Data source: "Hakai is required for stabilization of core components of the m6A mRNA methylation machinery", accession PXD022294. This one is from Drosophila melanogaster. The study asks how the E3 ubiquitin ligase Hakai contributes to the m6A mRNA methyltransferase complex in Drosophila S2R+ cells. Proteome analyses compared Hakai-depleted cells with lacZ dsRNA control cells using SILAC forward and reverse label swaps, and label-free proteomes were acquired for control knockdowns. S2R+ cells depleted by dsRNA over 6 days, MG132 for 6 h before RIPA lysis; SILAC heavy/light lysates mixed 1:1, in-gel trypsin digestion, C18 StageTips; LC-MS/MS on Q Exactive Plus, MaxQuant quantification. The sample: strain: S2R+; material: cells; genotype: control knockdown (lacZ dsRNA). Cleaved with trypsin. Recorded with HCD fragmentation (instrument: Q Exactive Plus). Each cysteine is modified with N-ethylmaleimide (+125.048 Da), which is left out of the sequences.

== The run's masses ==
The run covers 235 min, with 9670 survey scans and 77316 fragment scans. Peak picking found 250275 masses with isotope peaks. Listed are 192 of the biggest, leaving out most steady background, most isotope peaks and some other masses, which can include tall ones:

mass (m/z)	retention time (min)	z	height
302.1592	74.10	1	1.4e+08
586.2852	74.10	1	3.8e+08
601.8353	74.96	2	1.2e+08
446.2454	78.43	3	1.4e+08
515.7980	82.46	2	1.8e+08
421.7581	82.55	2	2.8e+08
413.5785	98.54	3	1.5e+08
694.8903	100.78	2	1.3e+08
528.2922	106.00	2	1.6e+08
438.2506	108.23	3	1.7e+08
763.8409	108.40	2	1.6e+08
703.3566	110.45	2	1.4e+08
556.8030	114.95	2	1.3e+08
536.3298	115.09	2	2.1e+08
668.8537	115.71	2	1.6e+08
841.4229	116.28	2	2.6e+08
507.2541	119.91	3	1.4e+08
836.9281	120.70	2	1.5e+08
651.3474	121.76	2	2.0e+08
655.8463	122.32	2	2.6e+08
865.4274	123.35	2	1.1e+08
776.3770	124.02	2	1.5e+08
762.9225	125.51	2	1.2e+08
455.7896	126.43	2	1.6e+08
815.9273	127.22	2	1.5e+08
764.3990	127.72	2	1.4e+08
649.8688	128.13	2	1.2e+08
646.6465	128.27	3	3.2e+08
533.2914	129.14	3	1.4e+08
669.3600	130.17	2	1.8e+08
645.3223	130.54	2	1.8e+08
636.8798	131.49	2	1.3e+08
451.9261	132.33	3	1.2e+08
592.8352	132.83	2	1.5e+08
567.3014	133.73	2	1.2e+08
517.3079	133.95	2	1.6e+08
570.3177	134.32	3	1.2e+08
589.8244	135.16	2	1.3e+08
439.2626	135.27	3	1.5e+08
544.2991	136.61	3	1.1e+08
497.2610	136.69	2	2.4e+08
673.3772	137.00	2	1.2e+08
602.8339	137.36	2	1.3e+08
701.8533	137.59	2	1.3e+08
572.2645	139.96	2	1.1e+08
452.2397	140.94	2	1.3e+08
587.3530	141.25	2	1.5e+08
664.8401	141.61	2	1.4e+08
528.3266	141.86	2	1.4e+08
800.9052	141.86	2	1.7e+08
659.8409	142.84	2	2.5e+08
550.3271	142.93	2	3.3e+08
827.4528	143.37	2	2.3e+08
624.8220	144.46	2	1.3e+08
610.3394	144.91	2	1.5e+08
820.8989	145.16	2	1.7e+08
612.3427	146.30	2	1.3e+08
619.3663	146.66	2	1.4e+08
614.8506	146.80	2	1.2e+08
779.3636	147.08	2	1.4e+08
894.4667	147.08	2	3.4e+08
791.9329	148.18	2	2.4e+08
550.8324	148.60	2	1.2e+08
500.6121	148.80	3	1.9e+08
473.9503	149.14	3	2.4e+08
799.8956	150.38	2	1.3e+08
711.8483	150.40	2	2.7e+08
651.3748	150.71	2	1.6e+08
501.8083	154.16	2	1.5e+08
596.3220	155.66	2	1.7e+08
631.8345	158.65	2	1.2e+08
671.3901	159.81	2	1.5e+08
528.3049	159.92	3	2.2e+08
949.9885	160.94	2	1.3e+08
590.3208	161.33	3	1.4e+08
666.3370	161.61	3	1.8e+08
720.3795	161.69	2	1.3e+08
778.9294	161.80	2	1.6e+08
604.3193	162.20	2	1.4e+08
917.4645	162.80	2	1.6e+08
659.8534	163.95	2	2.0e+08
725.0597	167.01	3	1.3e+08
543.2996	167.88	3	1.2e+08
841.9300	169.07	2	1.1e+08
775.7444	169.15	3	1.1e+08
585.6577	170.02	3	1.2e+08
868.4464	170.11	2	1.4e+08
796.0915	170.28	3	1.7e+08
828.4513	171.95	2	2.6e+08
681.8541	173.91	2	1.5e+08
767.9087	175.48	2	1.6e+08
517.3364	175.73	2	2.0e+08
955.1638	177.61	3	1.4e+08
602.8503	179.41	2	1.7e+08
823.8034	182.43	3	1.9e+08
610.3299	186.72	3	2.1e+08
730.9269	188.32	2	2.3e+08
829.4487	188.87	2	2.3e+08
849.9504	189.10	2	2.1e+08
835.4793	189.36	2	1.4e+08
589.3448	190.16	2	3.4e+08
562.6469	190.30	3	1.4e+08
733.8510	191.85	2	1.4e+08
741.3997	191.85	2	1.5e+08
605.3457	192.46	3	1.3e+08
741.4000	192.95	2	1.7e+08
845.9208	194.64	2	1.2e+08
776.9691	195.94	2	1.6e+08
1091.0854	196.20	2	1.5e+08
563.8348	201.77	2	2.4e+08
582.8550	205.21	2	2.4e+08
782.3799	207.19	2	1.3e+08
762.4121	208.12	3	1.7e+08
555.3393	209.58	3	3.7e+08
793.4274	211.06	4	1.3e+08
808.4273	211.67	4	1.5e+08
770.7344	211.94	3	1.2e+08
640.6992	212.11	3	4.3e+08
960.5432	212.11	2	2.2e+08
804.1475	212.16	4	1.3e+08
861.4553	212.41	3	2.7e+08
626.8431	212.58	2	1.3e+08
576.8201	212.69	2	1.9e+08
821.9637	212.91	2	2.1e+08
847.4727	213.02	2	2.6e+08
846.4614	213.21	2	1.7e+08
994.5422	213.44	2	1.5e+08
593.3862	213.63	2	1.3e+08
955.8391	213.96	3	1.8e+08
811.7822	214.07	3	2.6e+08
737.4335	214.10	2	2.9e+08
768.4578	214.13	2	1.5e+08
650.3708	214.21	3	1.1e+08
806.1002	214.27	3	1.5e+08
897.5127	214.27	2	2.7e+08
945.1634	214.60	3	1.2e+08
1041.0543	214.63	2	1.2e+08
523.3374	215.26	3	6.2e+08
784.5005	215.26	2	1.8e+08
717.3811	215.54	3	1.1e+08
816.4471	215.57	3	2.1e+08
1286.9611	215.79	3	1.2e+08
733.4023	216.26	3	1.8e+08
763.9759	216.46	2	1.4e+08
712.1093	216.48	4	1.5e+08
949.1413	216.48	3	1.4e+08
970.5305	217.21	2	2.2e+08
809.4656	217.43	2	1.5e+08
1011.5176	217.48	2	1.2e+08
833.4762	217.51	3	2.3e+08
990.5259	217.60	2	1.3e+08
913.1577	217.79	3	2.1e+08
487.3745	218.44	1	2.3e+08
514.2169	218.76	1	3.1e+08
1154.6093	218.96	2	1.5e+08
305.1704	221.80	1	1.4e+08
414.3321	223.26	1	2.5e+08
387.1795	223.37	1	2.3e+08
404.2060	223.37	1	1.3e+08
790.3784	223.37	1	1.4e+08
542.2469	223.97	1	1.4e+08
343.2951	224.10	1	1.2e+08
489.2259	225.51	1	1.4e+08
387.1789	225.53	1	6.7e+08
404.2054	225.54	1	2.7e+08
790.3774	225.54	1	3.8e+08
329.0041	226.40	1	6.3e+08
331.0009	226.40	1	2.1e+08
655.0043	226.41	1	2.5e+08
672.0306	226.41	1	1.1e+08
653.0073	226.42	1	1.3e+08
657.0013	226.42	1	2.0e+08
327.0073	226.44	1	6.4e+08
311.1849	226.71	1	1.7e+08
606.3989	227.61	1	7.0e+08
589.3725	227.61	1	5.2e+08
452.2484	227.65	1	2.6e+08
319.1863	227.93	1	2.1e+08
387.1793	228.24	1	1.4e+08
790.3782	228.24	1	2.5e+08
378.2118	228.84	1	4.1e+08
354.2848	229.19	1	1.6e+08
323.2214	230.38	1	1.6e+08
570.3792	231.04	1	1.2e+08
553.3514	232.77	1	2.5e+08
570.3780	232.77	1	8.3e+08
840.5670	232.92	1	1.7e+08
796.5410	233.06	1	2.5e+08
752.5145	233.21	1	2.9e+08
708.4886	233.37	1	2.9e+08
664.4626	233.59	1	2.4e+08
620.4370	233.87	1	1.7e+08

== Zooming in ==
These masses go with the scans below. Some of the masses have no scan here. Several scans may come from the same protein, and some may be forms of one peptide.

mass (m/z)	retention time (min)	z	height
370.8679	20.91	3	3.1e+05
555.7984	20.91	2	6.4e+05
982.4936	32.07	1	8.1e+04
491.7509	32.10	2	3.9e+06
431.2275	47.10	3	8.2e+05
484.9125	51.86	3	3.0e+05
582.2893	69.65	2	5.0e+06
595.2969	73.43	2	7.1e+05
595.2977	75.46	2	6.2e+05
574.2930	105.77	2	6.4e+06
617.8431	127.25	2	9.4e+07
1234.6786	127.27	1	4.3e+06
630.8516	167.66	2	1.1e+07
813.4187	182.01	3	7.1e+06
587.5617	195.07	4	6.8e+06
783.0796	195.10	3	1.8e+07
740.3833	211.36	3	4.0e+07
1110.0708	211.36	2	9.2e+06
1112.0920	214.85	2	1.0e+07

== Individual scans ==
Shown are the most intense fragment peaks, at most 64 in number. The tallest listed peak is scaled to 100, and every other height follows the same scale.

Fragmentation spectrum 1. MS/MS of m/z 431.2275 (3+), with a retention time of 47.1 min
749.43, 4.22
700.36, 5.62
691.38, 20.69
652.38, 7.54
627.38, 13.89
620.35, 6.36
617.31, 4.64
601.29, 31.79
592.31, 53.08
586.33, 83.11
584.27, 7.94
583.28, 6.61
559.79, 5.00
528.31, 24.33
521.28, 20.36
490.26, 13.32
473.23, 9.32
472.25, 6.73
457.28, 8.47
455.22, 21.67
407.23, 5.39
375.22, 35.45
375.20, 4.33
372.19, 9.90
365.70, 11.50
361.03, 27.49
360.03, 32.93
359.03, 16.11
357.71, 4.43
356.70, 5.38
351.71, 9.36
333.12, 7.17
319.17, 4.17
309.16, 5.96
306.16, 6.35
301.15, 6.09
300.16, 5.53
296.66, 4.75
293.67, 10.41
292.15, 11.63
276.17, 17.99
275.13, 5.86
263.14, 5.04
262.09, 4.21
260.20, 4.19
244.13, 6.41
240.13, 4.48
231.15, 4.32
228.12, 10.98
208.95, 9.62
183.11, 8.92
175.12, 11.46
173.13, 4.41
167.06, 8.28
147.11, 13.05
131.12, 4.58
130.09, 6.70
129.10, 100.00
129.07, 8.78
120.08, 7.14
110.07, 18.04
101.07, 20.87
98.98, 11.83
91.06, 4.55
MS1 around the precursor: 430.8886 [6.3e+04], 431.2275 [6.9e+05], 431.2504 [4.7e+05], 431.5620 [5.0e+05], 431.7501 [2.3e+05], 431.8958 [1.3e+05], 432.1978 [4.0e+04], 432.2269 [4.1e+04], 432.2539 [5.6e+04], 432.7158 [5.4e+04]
Peak assignments:
* 101.07 = Q immonium
* 129.10 = y1-H2O
* 130.09 = y1-NH3
* 147.11 = y1
* 228.12 = b5-H2O++
* 244.13 = b2
* 260.20 = y2
* 292.15 = b6-H2O++
* 296.66 = y5++
* 301.15 = b3
* 333.12 = internal-ANM(+15.99)
* 372.19 = b4
* 407.23 = y3
* 455.22 = b5-H2O
* 457.28 = y4-CH4SO
* 473.23 = b5
* 521.28 = y4
* 528.31 = y5-CH4SO
* 583.28 = b6-H2O
* 584.27 = b6-NH3
* 592.31 = y5
* 601.29 = b6
* 627.38 = y6-CH4SO
* 691.38 = y6
* 700.36 = b7
Best hit: KDGATQVANM(+15.99)IK, 99%

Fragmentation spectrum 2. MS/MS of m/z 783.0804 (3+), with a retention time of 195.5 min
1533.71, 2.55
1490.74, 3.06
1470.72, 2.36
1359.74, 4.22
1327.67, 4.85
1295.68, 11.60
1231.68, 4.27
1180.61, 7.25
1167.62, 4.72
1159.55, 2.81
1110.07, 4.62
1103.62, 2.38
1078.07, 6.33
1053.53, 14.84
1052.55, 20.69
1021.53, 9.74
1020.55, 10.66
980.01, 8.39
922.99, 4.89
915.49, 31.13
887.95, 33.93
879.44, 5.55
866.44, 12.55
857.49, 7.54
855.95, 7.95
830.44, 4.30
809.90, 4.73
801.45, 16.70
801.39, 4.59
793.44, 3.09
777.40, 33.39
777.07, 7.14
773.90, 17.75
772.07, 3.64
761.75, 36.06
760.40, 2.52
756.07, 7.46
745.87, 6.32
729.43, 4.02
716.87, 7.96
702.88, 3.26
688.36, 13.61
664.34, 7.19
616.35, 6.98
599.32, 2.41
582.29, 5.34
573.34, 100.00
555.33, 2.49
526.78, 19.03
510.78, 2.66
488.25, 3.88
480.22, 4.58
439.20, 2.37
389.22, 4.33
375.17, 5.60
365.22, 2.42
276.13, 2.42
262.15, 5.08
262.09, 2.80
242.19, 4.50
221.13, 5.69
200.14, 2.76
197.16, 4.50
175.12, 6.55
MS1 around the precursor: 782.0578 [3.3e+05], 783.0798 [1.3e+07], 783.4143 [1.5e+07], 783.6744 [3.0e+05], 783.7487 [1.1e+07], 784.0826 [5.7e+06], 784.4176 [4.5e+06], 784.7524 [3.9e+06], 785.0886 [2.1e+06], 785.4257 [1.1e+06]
Peak assignments:
* 175.12 = y1
* 242.19 = b2
* 262.09 = internal-M(+15.99)N
* 262.15 = y2
* 276.13 = internal-FQ
* 365.22 = b6++
* 375.17 = internal-IM(+15.99)N
* 389.22 = b3
* 439.20 = internal-QYF
* 480.22 = internal-HNLD
* 488.25 = internal-IM(+15.99)NL
* 510.78 = b8++
* 526.78 = y9++
* 555.33 = y5-H2O
* 573.34 = y5
* 582.29 = y10-NH3++
* 599.32 = b5-NH3
* 616.35 = b5
* 664.34 = y11++
* 688.36 = y6
* 716.87 = b11++
* 729.43 = b6
* 745.87 = y12++
* 761.75 = p-CH4SO+++
* 773.90 = b12++
* 777.07 = p-H2O+++
* 777.40 = p-NH3+++
* 801.39 = y13-NH3++
* 801.45 = y7
* 809.90 = y13++
* 830.44 = b13++
* 857.49 = b7
* 866.44 = y14++
* 879.44 = b14-NH3++
* 887.95 = b14++
* 915.49 = y8
* 922.99 = y15++
* 980.01 = y16++
* 1020.55 = b8
* 1021.53 = y17-CH4SO++
* 1052.55 = y9
* 1053.53 = y17++
* 1078.07 = y18-CH4SO++
* 1103.62 = b9-CH4SO
* 1110.07 = y18++
* 1167.62 = b9
* 1180.61 = y10
* 1231.68 = b10-CH4SO
* 1295.68 = b10
* 1327.67 = y11
* 1490.74 = y12
Best hit: KIM(+15.99)NLLQYFQHNLDPTISR, 99%

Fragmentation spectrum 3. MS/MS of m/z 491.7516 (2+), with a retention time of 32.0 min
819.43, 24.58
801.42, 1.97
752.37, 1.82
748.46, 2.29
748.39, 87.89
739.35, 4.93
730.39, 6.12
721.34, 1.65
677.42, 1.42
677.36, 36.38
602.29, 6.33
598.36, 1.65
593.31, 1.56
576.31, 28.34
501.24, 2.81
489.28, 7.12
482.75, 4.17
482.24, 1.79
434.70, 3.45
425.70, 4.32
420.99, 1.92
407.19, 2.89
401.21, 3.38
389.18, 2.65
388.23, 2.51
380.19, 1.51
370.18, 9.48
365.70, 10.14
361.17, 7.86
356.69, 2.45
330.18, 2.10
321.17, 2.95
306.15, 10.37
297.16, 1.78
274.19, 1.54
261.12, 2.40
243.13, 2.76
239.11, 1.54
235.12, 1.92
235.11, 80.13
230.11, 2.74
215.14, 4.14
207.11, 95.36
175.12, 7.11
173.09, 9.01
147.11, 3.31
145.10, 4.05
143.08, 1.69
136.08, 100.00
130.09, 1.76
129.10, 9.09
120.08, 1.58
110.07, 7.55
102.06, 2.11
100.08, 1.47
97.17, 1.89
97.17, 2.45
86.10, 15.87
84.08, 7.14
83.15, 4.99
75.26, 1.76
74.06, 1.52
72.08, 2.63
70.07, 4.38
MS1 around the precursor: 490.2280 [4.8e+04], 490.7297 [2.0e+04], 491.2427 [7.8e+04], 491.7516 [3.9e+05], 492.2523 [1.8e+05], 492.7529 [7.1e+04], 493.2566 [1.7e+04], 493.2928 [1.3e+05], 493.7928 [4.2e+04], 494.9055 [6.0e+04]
Peak assignments:
* 72.08 = V immonium
* 74.06 = T immonium
* 136.08 = Y immonium
* 143.08 = internal-AA
* 145.10 = internal-AT-CO
* 173.09 = internal-AT
* 175.12 = y1
* 207.11 = a2
* 235.11 = b2
* 274.19 = y2
* 306.15 = b3
* 330.18 = y6-H2O++
* 361.17 = internal-ATST
* 365.70 = y7-H2O++
* 388.23 = y3
* 389.18 = b4-H2O
* 401.21 = y8-H2O++
* 407.19 = b4
* 482.75 = p-H2O++
* 489.28 = y4
* 576.31 = y5
* 677.36 = y6
* 730.39 = y7-H2O
* 748.39 = y7
* 801.42 = y8-H2O
* 819.43 = y8
Best hit: YAATSTNVR, 99%

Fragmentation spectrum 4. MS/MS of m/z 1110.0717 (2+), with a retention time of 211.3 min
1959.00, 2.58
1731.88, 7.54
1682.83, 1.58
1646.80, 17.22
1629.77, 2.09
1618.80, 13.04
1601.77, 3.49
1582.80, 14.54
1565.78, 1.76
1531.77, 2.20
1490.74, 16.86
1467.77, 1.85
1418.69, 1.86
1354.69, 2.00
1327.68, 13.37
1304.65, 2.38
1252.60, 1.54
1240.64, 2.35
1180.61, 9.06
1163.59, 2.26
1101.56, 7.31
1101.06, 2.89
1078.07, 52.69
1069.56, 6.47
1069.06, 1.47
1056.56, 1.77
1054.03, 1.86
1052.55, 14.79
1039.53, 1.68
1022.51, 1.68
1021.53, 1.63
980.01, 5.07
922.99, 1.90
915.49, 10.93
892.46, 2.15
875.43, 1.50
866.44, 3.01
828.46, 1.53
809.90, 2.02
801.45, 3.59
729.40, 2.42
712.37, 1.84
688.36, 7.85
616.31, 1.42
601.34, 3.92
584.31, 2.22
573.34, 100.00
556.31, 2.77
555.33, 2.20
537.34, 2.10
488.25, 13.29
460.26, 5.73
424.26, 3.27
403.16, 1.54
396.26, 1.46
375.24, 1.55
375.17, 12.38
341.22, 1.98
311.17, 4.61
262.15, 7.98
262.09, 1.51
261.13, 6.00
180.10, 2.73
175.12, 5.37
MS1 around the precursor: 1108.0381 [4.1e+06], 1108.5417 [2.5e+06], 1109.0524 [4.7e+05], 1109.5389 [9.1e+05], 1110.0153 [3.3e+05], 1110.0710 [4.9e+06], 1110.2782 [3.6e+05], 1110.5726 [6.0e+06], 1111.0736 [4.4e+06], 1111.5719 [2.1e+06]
Compared with scan 2, the neutral mass is about 128.09 Da lighter. Recurring here: scan 2's y9, y10, y11, y12, y13++, y14++, y15++ and y16++. Moved by the same mass: that scan's b3 to 261.13 (b2 here), b5 to 488.25 (b4 here), b6 to 601.34 (b5 here), b7 to 729.40 (b6 here), b8 to 892.46 (b7 here).
Peak assignments:
* 175.12 = y1
* 261.13 = b2
* 262.09 = internal-M(+15.99)N
* 262.15 = y2
* 311.17 = b3-CH4SO
* 341.22 = internal-NLL
* 375.17 = b3
* 375.24 = y3
* 424.26 = b4-CH4SO
* 460.26 = a4
* 488.25 = b4
* 537.34 = b5-CH4SO
* 555.33 = y5-H2O
* 556.31 = y5-NH3
* 573.34 = y5
* 584.31 = b5-NH3
* 601.34 = b5
* 688.36 = y6
* 712.37 = b6-NH3
* 729.40 = b6
* 801.45 = y7
* 809.90 = y13++
* 828.46 = b7-CH4SO
* 866.44 = y14++
* 875.43 = b7-NH3
* 892.46 = b7
* 915.49 = y8
* 922.99 = y15++
* 980.01 = y16++
* 1021.53 = b8-H2O
* 1039.53 = b8
* 1052.55 = y9
* 1078.07 = p-CH4SO++
* 1101.06 = p-H2O++
* 1101.56 = p-NH3++
* 1163.59 = y10-NH3
* 1180.61 = y10
* 1240.64 = b10-CH4SO
* 1304.65 = b10
* 1327.68 = y11
* 1354.69 = b11-CH4SO
* 1418.69 = b11
* 1467.77 = b12-CH4SO
* 1490.74 = y12
* 1531.77 = b12
* 1582.80 = b13-CH4SO
* 1601.77 = y13-NH3
* 1618.80 = y13
* 1629.77 = b13-NH3
* 1646.80 = b13
* 1731.88 = y14
* 1959.00 = y16
Best hit: IM(+15.99)NLLQYFQHNLDPTISR, 99%

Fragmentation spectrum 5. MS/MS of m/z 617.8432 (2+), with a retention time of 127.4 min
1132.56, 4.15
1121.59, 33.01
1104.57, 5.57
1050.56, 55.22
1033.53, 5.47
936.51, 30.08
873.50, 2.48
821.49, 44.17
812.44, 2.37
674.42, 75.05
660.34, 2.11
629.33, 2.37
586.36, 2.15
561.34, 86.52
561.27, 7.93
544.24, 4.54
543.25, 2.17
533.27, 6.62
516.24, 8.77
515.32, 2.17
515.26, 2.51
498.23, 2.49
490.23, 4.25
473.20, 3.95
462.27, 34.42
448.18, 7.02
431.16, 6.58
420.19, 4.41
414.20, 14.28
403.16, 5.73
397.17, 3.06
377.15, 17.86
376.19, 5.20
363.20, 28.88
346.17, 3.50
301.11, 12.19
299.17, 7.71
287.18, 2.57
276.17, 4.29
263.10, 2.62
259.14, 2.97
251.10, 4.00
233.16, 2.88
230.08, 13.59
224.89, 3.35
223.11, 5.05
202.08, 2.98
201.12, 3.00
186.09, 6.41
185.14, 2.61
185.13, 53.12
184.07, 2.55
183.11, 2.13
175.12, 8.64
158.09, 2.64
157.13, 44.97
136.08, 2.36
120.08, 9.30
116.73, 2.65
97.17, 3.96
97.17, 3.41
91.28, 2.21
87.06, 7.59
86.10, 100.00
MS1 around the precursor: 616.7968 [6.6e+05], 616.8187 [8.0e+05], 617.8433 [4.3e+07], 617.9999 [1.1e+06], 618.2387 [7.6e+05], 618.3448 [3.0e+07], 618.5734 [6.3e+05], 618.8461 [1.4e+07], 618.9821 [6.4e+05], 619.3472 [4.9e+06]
Peak assignments:
* 86.10 = L/I immonium
* 87.06 = N immonium
* 120.08 = F immonium
* 157.13 = a2
* 158.09 = y1-NH3
* 175.12 = y1
* 185.13 = b2
* 186.09 = internal-AN
* 202.08 = internal-ND-CO
* 230.08 = internal-ND
* 259.14 = y2-NH3
* 263.10 = internal-DF
* 276.17 = y2
* 299.17 = b3
* 301.11 = internal-AND
* 346.17 = y3-NH3
* 363.20 = y3
* 376.19 = internal-DFI
* 377.15 = internal-NDF
* 397.17 = b4-NH3
* 414.20 = b4
* 448.18 = internal-ANDF
* 462.27 = y4
* 490.23 = internal-NDFI
* 543.25 = b5-H2O
* 544.24 = b5-NH3
* 561.34 = y5
* 674.42 = y6
* 821.49 = y7
* 936.51 = y8
* 1033.53 = y9-NH3
* 1050.56 = y9
* 1104.57 = y10-NH3
* 1121.59 = y10
Best hit: IANDFIVVSTR, 99%

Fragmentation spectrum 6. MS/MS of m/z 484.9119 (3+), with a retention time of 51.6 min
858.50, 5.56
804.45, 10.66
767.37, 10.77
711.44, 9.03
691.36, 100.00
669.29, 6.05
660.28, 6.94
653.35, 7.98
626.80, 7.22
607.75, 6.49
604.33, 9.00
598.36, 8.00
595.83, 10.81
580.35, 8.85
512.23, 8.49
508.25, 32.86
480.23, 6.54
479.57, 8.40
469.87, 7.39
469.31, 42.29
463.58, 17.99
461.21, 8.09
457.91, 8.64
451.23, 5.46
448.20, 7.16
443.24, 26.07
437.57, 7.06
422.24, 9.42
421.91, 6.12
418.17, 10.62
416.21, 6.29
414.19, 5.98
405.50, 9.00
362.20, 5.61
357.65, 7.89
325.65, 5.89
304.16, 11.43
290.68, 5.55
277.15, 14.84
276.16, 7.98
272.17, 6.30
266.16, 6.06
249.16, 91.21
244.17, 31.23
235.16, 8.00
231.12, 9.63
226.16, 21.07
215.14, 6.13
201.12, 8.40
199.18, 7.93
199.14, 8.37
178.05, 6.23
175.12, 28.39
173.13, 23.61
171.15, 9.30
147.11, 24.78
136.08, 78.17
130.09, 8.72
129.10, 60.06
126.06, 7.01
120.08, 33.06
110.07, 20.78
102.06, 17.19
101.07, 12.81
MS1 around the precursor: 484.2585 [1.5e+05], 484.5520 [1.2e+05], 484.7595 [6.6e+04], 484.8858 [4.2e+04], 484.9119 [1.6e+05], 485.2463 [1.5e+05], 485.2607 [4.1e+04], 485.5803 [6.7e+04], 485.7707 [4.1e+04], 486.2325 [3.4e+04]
Peak assignments:
* 102.06 = E immonium
* 120.08 = F immonium
* 129.10 = y1-H2O
* 130.09 = y1-NH3
* 147.11 = y1
* 226.16 = y2-H2O
* 235.16 = y4++
* 244.17 = y2
* 290.68 = y5-H2O++
* 463.58 = p-CH4SO+++
* 469.31 = y4
* 580.35 = y5-H2O
* 595.83 = y10++
* 598.36 = y5
* 653.35 = y11++
* 711.44 = y6
* 858.50 = y7
Best hit: M(+15.99)DGM(+15.99)KFLEPKPK, 99%

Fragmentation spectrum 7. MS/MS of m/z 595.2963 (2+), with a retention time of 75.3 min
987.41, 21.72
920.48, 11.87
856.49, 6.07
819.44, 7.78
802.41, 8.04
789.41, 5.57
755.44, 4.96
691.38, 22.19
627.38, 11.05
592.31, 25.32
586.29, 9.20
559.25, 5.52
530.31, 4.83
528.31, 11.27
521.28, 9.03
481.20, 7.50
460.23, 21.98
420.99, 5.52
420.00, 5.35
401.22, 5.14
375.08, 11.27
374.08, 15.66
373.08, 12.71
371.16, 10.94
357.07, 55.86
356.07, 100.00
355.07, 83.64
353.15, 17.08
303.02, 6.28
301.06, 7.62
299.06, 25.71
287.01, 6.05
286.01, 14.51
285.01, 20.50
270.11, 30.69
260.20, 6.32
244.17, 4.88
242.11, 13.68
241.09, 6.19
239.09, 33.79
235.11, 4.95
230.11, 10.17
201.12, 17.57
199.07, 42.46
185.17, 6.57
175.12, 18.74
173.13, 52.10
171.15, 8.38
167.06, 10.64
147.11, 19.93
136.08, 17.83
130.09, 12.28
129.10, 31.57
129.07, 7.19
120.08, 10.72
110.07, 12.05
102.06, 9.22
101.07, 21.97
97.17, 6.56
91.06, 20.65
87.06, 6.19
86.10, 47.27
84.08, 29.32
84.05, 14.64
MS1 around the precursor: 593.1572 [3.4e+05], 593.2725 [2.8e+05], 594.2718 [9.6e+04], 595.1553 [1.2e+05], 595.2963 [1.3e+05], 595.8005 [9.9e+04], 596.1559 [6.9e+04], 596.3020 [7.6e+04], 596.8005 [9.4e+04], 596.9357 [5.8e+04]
Compared with scan 1, this peptide measures about 102.08 Da lighter. Shared peaks include scan 1's y1, y2, y4, y5 and y6. Moved by the same mass: that scan's b3 to 199.07 (b2 here), b4 to 270.11 (b3 here), b5 to 371.16 (b4 here).
Peak assignments:
* 84.05 = Q-NH3 immonium
* 84.08 = K-NH3 immonium
* 86.10 = L/I immonium
* 87.06 = N immonium
* 101.07 = Q immonium
* 129.10 = y1-H2O
* 130.09 = y1-NH3
* 147.11 = y1
* 199.07 = b2
* 230.11 = internal-GAT
* 242.11 = a3
* 260.20 = y2
* 270.11 = b3
* 353.15 = b4-H2O
* 371.16 = b4
* 481.20 = b5-H2O
* 521.28 = y4
* 528.31 = y5-CH4SO
* 586.29 = p-H2O++
* 592.31 = y5
* 627.38 = y6-CH4SO
* 691.38 = y6
* 755.44 = y7-CH4SO
* 802.41 = y7-NH3
* 819.44 = y7
* 856.49 = y8-CH4SO
* 920.48 = y8
Best hit: (+26.02)-DGATQVANM(+15.99)IK, 85% / something else, 15%

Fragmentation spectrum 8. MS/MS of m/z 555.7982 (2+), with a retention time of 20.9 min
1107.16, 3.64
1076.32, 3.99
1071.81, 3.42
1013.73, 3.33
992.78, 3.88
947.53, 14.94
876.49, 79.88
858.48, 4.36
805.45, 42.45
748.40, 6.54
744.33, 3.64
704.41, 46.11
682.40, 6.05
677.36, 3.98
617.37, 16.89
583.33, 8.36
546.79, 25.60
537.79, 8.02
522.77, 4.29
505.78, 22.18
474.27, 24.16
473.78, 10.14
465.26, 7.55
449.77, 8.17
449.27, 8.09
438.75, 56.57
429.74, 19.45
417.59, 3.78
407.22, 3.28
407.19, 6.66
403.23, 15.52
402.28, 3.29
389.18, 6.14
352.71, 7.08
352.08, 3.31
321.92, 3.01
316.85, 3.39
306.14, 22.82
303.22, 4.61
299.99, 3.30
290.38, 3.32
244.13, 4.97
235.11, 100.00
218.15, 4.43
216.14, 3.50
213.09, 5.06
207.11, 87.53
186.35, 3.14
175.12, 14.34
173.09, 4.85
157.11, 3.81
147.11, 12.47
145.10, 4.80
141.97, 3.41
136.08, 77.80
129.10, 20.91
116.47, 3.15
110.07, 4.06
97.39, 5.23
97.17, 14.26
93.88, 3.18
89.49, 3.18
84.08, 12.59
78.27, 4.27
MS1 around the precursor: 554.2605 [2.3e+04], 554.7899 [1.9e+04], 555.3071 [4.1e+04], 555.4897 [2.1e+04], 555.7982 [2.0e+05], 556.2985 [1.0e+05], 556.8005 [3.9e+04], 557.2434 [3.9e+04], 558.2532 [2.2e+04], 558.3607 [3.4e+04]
Relative to scan 3, the neutral mass is about 128.09 Da heavier. Shared peaks include that scan's b2, b3 and b4. Shifted by that mass: that scan's y1 to 303.22 (y2 here), y2 to 402.28 (y3 here), y4 to 617.37 (y5 here), y5 to 704.41 (y6 here), y6 to 805.45 (y7 here).
Peak assignments:
* 84.08 = K-NH3 immonium
* 129.10 = y1-H2O
* 136.08 = Y immonium
* 145.10 = internal-AT-CO
* 147.11 = y1
* 173.09 = internal-AT
* 207.11 = a2
* 235.11 = b2
* 244.13 = internal-AAT
* 303.22 = y2
* 306.14 = b3
* 352.71 = y6++
* 389.18 = b4-H2O
* 402.28 = y3
* 403.23 = y7++
* 407.19 = b4
* 429.74 = y8-H2O++
* 438.75 = y8++
* 465.26 = y9-H2O++
* 474.27 = y9++
* 546.79 = p-H2O++
* 617.37 = y5
* 704.41 = y6
* 805.45 = y7
* 858.48 = y8-H2O
* 876.49 = y8
* 947.53 = y9
Best hit: YAATSTNVRK, 99%

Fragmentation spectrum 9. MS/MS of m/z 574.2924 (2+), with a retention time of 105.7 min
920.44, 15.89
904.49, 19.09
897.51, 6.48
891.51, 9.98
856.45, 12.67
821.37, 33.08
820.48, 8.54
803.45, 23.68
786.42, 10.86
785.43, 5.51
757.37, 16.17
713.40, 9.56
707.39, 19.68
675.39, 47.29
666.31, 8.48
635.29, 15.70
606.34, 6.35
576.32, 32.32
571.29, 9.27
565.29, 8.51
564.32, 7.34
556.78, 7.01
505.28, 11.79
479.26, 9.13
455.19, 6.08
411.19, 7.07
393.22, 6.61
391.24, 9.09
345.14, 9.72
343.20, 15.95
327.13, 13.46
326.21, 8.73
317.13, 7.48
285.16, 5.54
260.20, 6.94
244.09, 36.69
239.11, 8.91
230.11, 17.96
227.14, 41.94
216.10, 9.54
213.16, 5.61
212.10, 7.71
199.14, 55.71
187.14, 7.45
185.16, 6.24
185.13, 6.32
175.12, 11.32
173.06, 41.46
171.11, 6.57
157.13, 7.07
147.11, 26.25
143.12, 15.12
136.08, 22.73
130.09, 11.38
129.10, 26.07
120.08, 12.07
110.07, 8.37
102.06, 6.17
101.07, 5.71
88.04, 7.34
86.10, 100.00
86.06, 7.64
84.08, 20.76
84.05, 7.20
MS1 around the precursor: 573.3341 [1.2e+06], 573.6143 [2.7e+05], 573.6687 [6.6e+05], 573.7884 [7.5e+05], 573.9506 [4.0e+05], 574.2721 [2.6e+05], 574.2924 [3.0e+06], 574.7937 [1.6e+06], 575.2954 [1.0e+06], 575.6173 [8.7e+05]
Peak assignments:
* 84.05 = Q-NH3 immonium
* 84.08 = K-NH3 immonium
* 86.10 = L/I immonium
* 88.04 = a1
* 101.07 = Q immonium
* 129.10 = y1-H2O
* 130.09 = y1-NH3
* 143.12 = internal-VA-CO
* 147.11 = y1
* 171.11 = internal-VA
* 173.06 = b2
* 212.10 = internal-TQ-H2O
* 216.10 = a3
* 230.11 = internal-TQ
* 244.09 = b3
* 260.20 = y2
* 285.16 = internal-VAN
* 317.13 = internal-ANM
* 327.13 = b4-H2O
* 345.14 = b4
* 391.24 = y3
* 455.19 = b5-H2O
* 479.26 = y9-H2O++
* 505.28 = y4
* 565.29 = p-H2O++
* 576.32 = y5
* 675.39 = y6
* 786.42 = y7-NH3
* 803.45 = y7
* 904.49 = y8
Best hit: DGATQVANMIK, 99%
Probably co-isolated: RKDDVVLAITTTGTVK (3+), giving y6 606.34, y7 707.39, b6 713.40, y8 820.48, y9 891.51, b8 897.51

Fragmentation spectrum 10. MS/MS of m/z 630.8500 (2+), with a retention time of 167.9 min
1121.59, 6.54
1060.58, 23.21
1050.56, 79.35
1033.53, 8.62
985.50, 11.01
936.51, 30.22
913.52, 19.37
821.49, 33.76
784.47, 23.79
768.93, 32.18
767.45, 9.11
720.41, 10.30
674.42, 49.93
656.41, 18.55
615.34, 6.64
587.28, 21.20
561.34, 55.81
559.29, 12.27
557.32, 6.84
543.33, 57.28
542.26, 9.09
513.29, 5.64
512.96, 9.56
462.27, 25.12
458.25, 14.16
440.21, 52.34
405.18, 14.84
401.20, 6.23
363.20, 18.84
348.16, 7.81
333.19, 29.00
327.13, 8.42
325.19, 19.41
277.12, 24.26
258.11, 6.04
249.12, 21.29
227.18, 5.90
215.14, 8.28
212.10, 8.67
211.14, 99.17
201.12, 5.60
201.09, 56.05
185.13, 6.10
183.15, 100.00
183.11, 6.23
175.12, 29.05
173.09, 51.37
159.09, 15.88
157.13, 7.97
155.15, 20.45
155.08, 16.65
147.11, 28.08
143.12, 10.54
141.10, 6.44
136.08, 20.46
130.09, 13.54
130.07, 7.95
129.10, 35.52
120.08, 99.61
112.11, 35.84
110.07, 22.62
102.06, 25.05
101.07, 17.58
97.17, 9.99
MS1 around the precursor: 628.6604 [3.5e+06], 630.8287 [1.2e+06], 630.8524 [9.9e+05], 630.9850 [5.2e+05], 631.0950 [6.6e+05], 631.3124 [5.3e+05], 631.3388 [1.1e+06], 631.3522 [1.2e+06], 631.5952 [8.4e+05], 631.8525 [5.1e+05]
Against scan 5, the neutral mass is about 26.01 Da heavier. Shared peaks include that scan's y3, y4, y5, y6, y7, y8, y9 and y10. Shifted by that mass: that scan's b2 to 211.14, b3 to 325.19, b4 to 440.21.
Peak assignments:
* 112.11 = a1
* 120.08 = F immonium
* 175.12 = y1
* 183.15 = a2
* 211.14 = b2
* 325.19 = b3
* 363.20 = y3
* 440.21 = b4
* 462.27 = y4
* 543.33 = y5-H2O
* 559.29 = a5
* 561.34 = y5
* 587.28 = b5
* 656.41 = y6-H2O
* 674.42 = y6
* 821.49 = y7
* 936.51 = y8
* 1033.53 = y9-NH3
* 1050.56 = y9
* 1121.59 = y10
Best hit: (+26.02)-IANDFIVVSTR, 85% / something else, 15%

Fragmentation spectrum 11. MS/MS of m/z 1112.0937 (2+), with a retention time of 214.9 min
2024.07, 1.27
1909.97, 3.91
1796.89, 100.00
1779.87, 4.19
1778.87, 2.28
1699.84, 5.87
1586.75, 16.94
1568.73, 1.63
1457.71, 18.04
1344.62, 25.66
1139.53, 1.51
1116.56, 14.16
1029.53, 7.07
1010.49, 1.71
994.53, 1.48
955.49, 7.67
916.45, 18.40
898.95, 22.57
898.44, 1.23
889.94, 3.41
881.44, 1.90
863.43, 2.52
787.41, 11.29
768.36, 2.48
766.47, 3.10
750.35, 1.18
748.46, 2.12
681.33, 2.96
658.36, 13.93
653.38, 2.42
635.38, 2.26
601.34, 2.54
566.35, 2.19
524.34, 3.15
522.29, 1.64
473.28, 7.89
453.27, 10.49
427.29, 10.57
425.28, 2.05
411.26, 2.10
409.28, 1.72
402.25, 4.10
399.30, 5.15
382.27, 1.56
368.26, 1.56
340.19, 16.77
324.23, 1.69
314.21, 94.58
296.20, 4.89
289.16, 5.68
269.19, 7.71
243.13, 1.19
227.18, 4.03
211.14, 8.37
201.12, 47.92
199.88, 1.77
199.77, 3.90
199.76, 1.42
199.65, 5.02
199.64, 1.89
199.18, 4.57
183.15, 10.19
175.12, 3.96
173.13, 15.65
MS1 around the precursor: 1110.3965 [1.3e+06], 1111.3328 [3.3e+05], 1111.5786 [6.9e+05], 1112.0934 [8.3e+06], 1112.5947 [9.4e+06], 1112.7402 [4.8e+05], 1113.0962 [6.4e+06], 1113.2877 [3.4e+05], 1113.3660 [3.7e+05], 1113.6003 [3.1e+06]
Peak assignments:
* 173.13 = a2
* 175.12 = y1
* 183.15 = internal-LP-CO
* 199.18 = internal-IL-CO
* 201.12 = b2
* 211.14 = internal-LP
* 227.18 = internal-IL
* 243.13 = internal-IE
* 289.16 = y2
* 296.20 = b3-H2O
* 314.21 = b3
* 324.23 = internal-LLP
* 340.19 = internal-PIE
* 399.30 = a4
* 402.25 = y3
* 409.28 = b4-H2O
* 427.29 = b4
* 453.27 = internal-LPIE
* 473.28 = y4
* 524.34 = b5
* 601.34 = y5
* 658.36 = y6
* 681.33 = internal-PIELC
* 748.46 = b7-H2O
* 766.47 = b7
* 768.36 = internal-PIELCS
* 787.41 = y7
* 889.94 = y15-H2O++
* 898.44 = y8-H2O
* 898.95 = y15++
* 916.45 = y8
* 955.49 = y16++
* 1029.53 = y9
* 1116.56 = y10
* 1344.62 = y11
* 1457.71 = y12
* 1568.73 = y13-H2O
* 1586.75 = y13
* 1699.84 = y14
* 1778.87 = y15-H2O
* 1779.87 = y15-NH3
* 1796.89 = y15
* 1909.97 = y16
Best hit: SILLPIELCSIEEGQALNR, 90%

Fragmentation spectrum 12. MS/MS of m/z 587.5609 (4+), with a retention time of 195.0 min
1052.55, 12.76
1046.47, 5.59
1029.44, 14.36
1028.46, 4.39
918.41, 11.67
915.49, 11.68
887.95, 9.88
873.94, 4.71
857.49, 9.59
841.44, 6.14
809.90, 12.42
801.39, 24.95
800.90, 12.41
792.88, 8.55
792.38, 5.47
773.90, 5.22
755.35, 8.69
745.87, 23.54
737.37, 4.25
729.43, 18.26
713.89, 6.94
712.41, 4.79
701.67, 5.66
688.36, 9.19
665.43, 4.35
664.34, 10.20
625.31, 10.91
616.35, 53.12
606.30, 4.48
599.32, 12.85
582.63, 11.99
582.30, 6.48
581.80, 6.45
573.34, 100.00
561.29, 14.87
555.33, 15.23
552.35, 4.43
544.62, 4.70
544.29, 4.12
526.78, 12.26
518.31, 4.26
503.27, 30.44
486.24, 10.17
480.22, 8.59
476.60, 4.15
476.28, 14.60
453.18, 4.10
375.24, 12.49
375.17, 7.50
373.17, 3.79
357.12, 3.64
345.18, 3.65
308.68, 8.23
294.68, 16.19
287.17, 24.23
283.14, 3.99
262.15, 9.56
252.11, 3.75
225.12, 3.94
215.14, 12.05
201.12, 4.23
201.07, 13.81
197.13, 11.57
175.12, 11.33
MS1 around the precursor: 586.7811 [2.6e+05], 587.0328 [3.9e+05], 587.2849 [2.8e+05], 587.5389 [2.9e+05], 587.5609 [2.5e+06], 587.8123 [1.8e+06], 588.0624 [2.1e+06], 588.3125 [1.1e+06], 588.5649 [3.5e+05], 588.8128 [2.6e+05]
Same neutral mass as scan 2, in a different charge state and at about the same time. Recurring here: scan 2's y5, y6, y8, y9, y9++, y11++, y12++ and y13++.
Peak assignments:
* 175.12 = y1
* 197.13 = internal-TI-H2O
* 201.12 = internal-IS
* 215.14 = internal-TI
* 252.11 = internal-HN
* 262.15 = y2
* 287.17 = y5++
* 308.68 = b5++
* 375.17 = internal-IM(+15.99)N
* 375.24 = y3
* 476.28 = y4
* 480.22 = internal-HNLD
* 486.24 = b4-NH3
* 503.27 = b4
* 526.78 = y9++
* 552.35 = b5-CH4SO
* 555.33 = y5-H2O
* 573.34 = y5
* 581.80 = y10-H2O++
* 582.30 = y10-NH3++
* 599.32 = b5-NH3
* 616.35 = b5
* 664.34 = y11++
* 665.43 = b6-CH4SO
* 688.36 = y6
* 712.41 = b6-NH3
* 729.43 = b6
* 737.37 = y12-NH3++
* 745.87 = y12++
* 773.90 = b12++
* 800.90 = y13-H2O++
* 801.39 = y13-NH3++
* 809.90 = y13++
* 857.49 = b7
* 887.95 = b14++
* 915.49 = y8
* 1052.55 = y9
Best hit: KIM(+15.99)NLLQYFQHNLDPTISR, 99%

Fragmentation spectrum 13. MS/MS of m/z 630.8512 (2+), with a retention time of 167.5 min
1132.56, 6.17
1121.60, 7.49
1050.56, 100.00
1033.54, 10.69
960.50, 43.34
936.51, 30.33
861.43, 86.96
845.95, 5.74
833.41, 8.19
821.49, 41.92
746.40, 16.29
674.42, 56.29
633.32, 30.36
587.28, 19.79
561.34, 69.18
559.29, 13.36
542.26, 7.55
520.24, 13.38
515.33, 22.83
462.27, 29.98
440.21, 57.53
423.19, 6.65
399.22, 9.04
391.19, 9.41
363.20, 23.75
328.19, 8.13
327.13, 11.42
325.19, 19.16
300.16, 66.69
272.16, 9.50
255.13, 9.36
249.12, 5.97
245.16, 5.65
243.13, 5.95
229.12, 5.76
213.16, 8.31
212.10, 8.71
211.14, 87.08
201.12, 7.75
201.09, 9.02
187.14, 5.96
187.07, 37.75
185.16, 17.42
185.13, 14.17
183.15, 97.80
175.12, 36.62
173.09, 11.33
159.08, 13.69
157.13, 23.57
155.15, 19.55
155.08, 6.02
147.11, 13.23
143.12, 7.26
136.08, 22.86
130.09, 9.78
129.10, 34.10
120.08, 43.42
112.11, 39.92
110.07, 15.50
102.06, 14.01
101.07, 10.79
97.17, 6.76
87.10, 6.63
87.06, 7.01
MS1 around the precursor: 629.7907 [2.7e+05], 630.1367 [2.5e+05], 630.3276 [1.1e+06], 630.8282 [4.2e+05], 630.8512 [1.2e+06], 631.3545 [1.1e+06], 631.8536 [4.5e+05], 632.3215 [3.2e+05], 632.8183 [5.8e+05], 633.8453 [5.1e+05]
The same precursor as scan 10 and at about the same time. Shared peaks include that scan's y3, y4, y5, y6, y7, y8, y9 and y10.
Peak assignments:
* 87.06 = N immonium
* 112.11 = a1
* 120.08 = F immonium
* 175.12 = y1
* 183.15 = a2
* 185.16 = internal-IV-CO
* 211.14 = b2
* 213.16 = internal-IV
* 325.19 = b3
* 363.20 = y3
* 423.19 = b4-NH3
* 440.21 = b4
* 462.27 = y4
* 559.29 = a5
* 561.34 = y5
* 587.28 = b5
* 674.42 = y6
* 821.49 = y7
* 936.51 = y8
* 1033.54 = y9-NH3
* 1050.56 = y9
* 1121.60 = y10
Best hit: (+26.02)-IANDFIVVSTR, 85% / something else, 15%

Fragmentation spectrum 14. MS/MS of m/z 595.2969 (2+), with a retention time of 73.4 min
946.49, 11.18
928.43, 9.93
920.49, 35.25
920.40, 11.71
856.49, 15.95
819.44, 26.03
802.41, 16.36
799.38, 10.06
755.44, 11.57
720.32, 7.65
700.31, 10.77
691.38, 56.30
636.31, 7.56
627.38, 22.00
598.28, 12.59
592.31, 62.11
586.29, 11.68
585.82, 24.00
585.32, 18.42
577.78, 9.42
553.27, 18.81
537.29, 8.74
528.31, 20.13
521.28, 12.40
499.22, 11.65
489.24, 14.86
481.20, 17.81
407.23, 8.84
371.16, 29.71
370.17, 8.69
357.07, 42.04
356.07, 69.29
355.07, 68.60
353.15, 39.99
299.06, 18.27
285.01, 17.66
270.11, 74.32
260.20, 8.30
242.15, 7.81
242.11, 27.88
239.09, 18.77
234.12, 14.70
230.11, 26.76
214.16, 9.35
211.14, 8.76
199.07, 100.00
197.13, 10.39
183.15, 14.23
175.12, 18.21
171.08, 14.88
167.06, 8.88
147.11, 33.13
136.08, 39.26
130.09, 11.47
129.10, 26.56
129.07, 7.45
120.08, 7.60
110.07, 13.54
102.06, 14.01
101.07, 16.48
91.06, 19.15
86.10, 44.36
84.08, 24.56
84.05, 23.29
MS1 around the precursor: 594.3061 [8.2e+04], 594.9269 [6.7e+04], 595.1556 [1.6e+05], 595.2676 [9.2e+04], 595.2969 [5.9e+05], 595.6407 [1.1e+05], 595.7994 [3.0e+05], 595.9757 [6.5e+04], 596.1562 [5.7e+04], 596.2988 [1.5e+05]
The same precursor as scan 7, but 2 min earlier. Shared peaks include that scan's b4, y1, y2, y4, y5, y6, y7 and y8.
Peak assignments:
* 84.05 = Q-NH3 immonium
* 84.08 = K-NH3 immonium
* 86.10 = L/I immonium
* 101.07 = Q immonium
* 129.07 = internal-GA
* 129.10 = y1-H2O
* 130.09 = y1-NH3
* 147.11 = y1
* 171.08 = a2
* 199.07 = b2
* 230.11 = internal-TQ
* 242.11 = a3
* 260.20 = y2
* 270.11 = b3
* 353.15 = b4-H2O
* 371.16 = b4
* 407.23 = y3
* 481.20 = b5-H2O
* 499.22 = b5
* 521.28 = y4
* 528.31 = y5-CH4SO
* 586.29 = p-H2O++
* 592.31 = y5
* 598.28 = b6
* 627.38 = y6-CH4SO
* 691.38 = y6
* 755.44 = y7-CH4SO
* 802.41 = y7-NH3
* 819.44 = y7
* 856.49 = y8-CH4SO
* 920.49 = y8
Best hit: (+26.02)-DGATQVANM(+15.99)IK, 90%

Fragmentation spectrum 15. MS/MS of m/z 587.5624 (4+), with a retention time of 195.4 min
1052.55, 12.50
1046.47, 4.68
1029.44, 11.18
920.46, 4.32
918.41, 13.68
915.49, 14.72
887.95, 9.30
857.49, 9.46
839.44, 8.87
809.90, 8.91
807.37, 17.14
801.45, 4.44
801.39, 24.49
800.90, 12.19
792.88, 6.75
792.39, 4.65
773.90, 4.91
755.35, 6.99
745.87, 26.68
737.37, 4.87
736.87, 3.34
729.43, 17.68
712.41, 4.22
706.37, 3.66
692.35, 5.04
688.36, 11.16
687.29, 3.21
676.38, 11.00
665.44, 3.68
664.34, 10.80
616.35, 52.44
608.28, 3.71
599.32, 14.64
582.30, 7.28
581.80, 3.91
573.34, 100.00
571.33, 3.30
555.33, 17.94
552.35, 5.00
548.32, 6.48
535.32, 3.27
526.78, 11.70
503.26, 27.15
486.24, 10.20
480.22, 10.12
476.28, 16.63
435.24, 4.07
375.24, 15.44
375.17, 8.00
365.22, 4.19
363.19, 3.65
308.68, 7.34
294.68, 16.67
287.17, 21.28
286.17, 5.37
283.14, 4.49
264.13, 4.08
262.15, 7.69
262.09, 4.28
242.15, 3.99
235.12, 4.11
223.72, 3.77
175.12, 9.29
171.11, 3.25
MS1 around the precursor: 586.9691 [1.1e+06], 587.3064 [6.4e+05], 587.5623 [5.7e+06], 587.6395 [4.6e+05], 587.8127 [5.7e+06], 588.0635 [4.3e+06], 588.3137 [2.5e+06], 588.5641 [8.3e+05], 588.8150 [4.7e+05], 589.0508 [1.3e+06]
Same neutral mass as scan 2, in a different charge state and at about the same time. Recurring here: that scan's y6, y7, y8, y9, y9++, y11++, y12++ and y13++.
Peak assignments:
* 175.12 = y1
* 242.15 = internal-LQ
* 262.09 = internal-M(+15.99)N
* 262.15 = y2
* 287.17 = y5++
* 308.68 = b5++
* 365.22 = b6++
* 375.17 = internal-IM(+15.99)N
* 375.24 = y3
* 476.28 = y4
* 480.22 = internal-HNLD
* 486.24 = b4-NH3
* 503.26 = b4
* 526.78 = y9++
* 552.35 = b5-CH4SO
* 555.33 = y5-H2O
* 573.34 = y5
* 581.80 = y10-H2O++
* 582.30 = y10-NH3++
* 599.32 = b5-NH3
* 616.35 = b5
* 664.34 = y11++
* 665.44 = b6-CH4SO
* 688.36 = y6
* 712.41 = b6-NH3
* 729.43 = b6
* 736.87 = y12-H2O++
* 737.37 = y12-H2O++ isotope
* 745.87 = y12++
* 773.90 = b12++
* 800.90 = y13-H2O++
* 801.39 = y13-NH3++
* 801.45 = y7
* 809.90 = y13++
* 857.49 = b7
* 887.95 = b14++
* 915.49 = y8
* 1052.55 = y9
Best hit: KIM(+15.99)NLLQYFQHNLDPTISR, 99%

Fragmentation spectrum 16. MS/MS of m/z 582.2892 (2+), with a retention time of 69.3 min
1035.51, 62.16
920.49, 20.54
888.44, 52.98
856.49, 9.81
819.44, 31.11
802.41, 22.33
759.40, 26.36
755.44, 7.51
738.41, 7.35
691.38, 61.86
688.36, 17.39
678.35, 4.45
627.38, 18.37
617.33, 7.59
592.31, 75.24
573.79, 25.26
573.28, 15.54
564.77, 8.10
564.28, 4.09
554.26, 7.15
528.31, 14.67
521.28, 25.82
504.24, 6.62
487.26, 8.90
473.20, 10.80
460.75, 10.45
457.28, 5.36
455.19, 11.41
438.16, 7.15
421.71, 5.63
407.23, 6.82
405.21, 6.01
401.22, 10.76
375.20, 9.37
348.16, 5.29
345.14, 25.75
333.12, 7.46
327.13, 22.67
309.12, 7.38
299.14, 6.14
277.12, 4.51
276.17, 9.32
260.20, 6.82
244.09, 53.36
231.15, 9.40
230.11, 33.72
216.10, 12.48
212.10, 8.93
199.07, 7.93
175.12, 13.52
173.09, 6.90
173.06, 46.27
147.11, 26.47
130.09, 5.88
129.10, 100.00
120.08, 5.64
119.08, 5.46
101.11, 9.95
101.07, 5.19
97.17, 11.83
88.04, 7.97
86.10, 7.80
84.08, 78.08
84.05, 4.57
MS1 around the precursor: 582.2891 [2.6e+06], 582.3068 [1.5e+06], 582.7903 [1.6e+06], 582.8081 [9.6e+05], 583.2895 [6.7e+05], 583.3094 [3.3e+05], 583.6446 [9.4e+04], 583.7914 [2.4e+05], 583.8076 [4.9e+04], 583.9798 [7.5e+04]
Against scan 9, this peptide measures about 15.99 Da heavier. The peaks in common include that scan's b2, b3, b4, y1 and y2. Shifted by that mass: that scan's y3 to 407.23, y4 to 521.28, y5 to 592.31, y6 to 691.38, y7 to 819.44.
Peak assignments:
* 84.05 = Q-NH3 immonium
* 84.08 = K-NH3 immonium
* 86.10 = L/I immonium
* 88.04 = a1
* 101.07 = Q immonium
* 101.11 = K immonium
* 129.10 = y1-H2O
* 130.09 = y1-NH3
* 147.11 = y1
* 173.06 = b2
* 173.09 = internal-AT
* 212.10 = internal-TQ-H2O
* 216.10 = a3
* 230.11 = internal-TQ
* 244.09 = b3
* 260.20 = y2
* 327.13 = b4-H2O
* 333.12 = internal-ANM(+15.99)
* 345.14 = b4
* 407.23 = y3
* 455.19 = b5-H2O
* 457.28 = y4-CH4SO
* 460.75 = y8++
* 473.20 = b5
* 487.26 = y9-H2O++
* 521.28 = y4
* 528.31 = y5-CH4SO
* 554.26 = b6-H2O
* 573.28 = p-H2O++
* 592.31 = y5
* 627.38 = y6-CH4SO
* 691.38 = y6
* 755.44 = y7-CH4SO
* 802.41 = y7-NH3
* 819.44 = y7
* 856.49 = y8-CH4SO
* 920.49 = y8
Best hit: DGATQVANM(+15.99)IK, 99%
Probably co-isolated: KFEAALEAER (2+), giving y1 175.12, b2 276.17, y3 375.20, b3 405.21, y4 504.24, y5 617.33, y6 688.36, y7 759.40, y8 888.44, y9 1035.51

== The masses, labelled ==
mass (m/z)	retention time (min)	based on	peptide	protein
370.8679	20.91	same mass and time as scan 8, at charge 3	YAATSTNVRK	AGO2
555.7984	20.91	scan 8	YAATSTNVRK	AGO2
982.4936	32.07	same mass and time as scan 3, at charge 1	YAATSTNVR	AGO2
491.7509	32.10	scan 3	YAATSTNVR	AGO2
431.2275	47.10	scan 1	KDGATQVANM(+15.99)IK	AGO2
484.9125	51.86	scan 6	M(+15.99)DGM(+15.99)KFLEPKPK	AGO2
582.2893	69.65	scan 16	DGATQVANM(+15.99)IK	AGO2
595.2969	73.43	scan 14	(+26.02)-DGATQVANM(+15.99)IK	AGO2
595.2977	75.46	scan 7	(+26.02)-DGATQVANM(+15.99)IK	AGO2
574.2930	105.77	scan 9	DGATQVANMIK	AGO2
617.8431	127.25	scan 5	IANDFIVVSTR	AGO2
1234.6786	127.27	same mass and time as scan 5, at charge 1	IANDFIVVSTR	AGO2
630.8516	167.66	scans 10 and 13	(+26.02)-IANDFIVVSTR	AGO2
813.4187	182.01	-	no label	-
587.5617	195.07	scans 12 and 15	KIM(+15.99)NLLQYFQHNLDPTISR	AGO2
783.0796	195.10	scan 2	KIM(+15.99)NLLQYFQHNLDPTISR	AGO2
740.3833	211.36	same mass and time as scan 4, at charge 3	IM(+15.99)NLLQYFQHNLDPTISR	AGO2
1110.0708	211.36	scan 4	IM(+15.99)NLLQYFQHNLDPTISR	AGO2
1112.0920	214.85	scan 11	SILLPIELCSIEEGQALNR	AGO2

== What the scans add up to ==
- Scans 1, 2, 3, 4, 5, 6, 7, 8, 9, 10, 11, 12, 13, 14, 15 and 16: 9 peptides of Protein argonaute-2 (AGO2, Q9VUQ5). These scans cover residues 705-745, 747-765, 770-780 and 804-815 of its 1214 residues.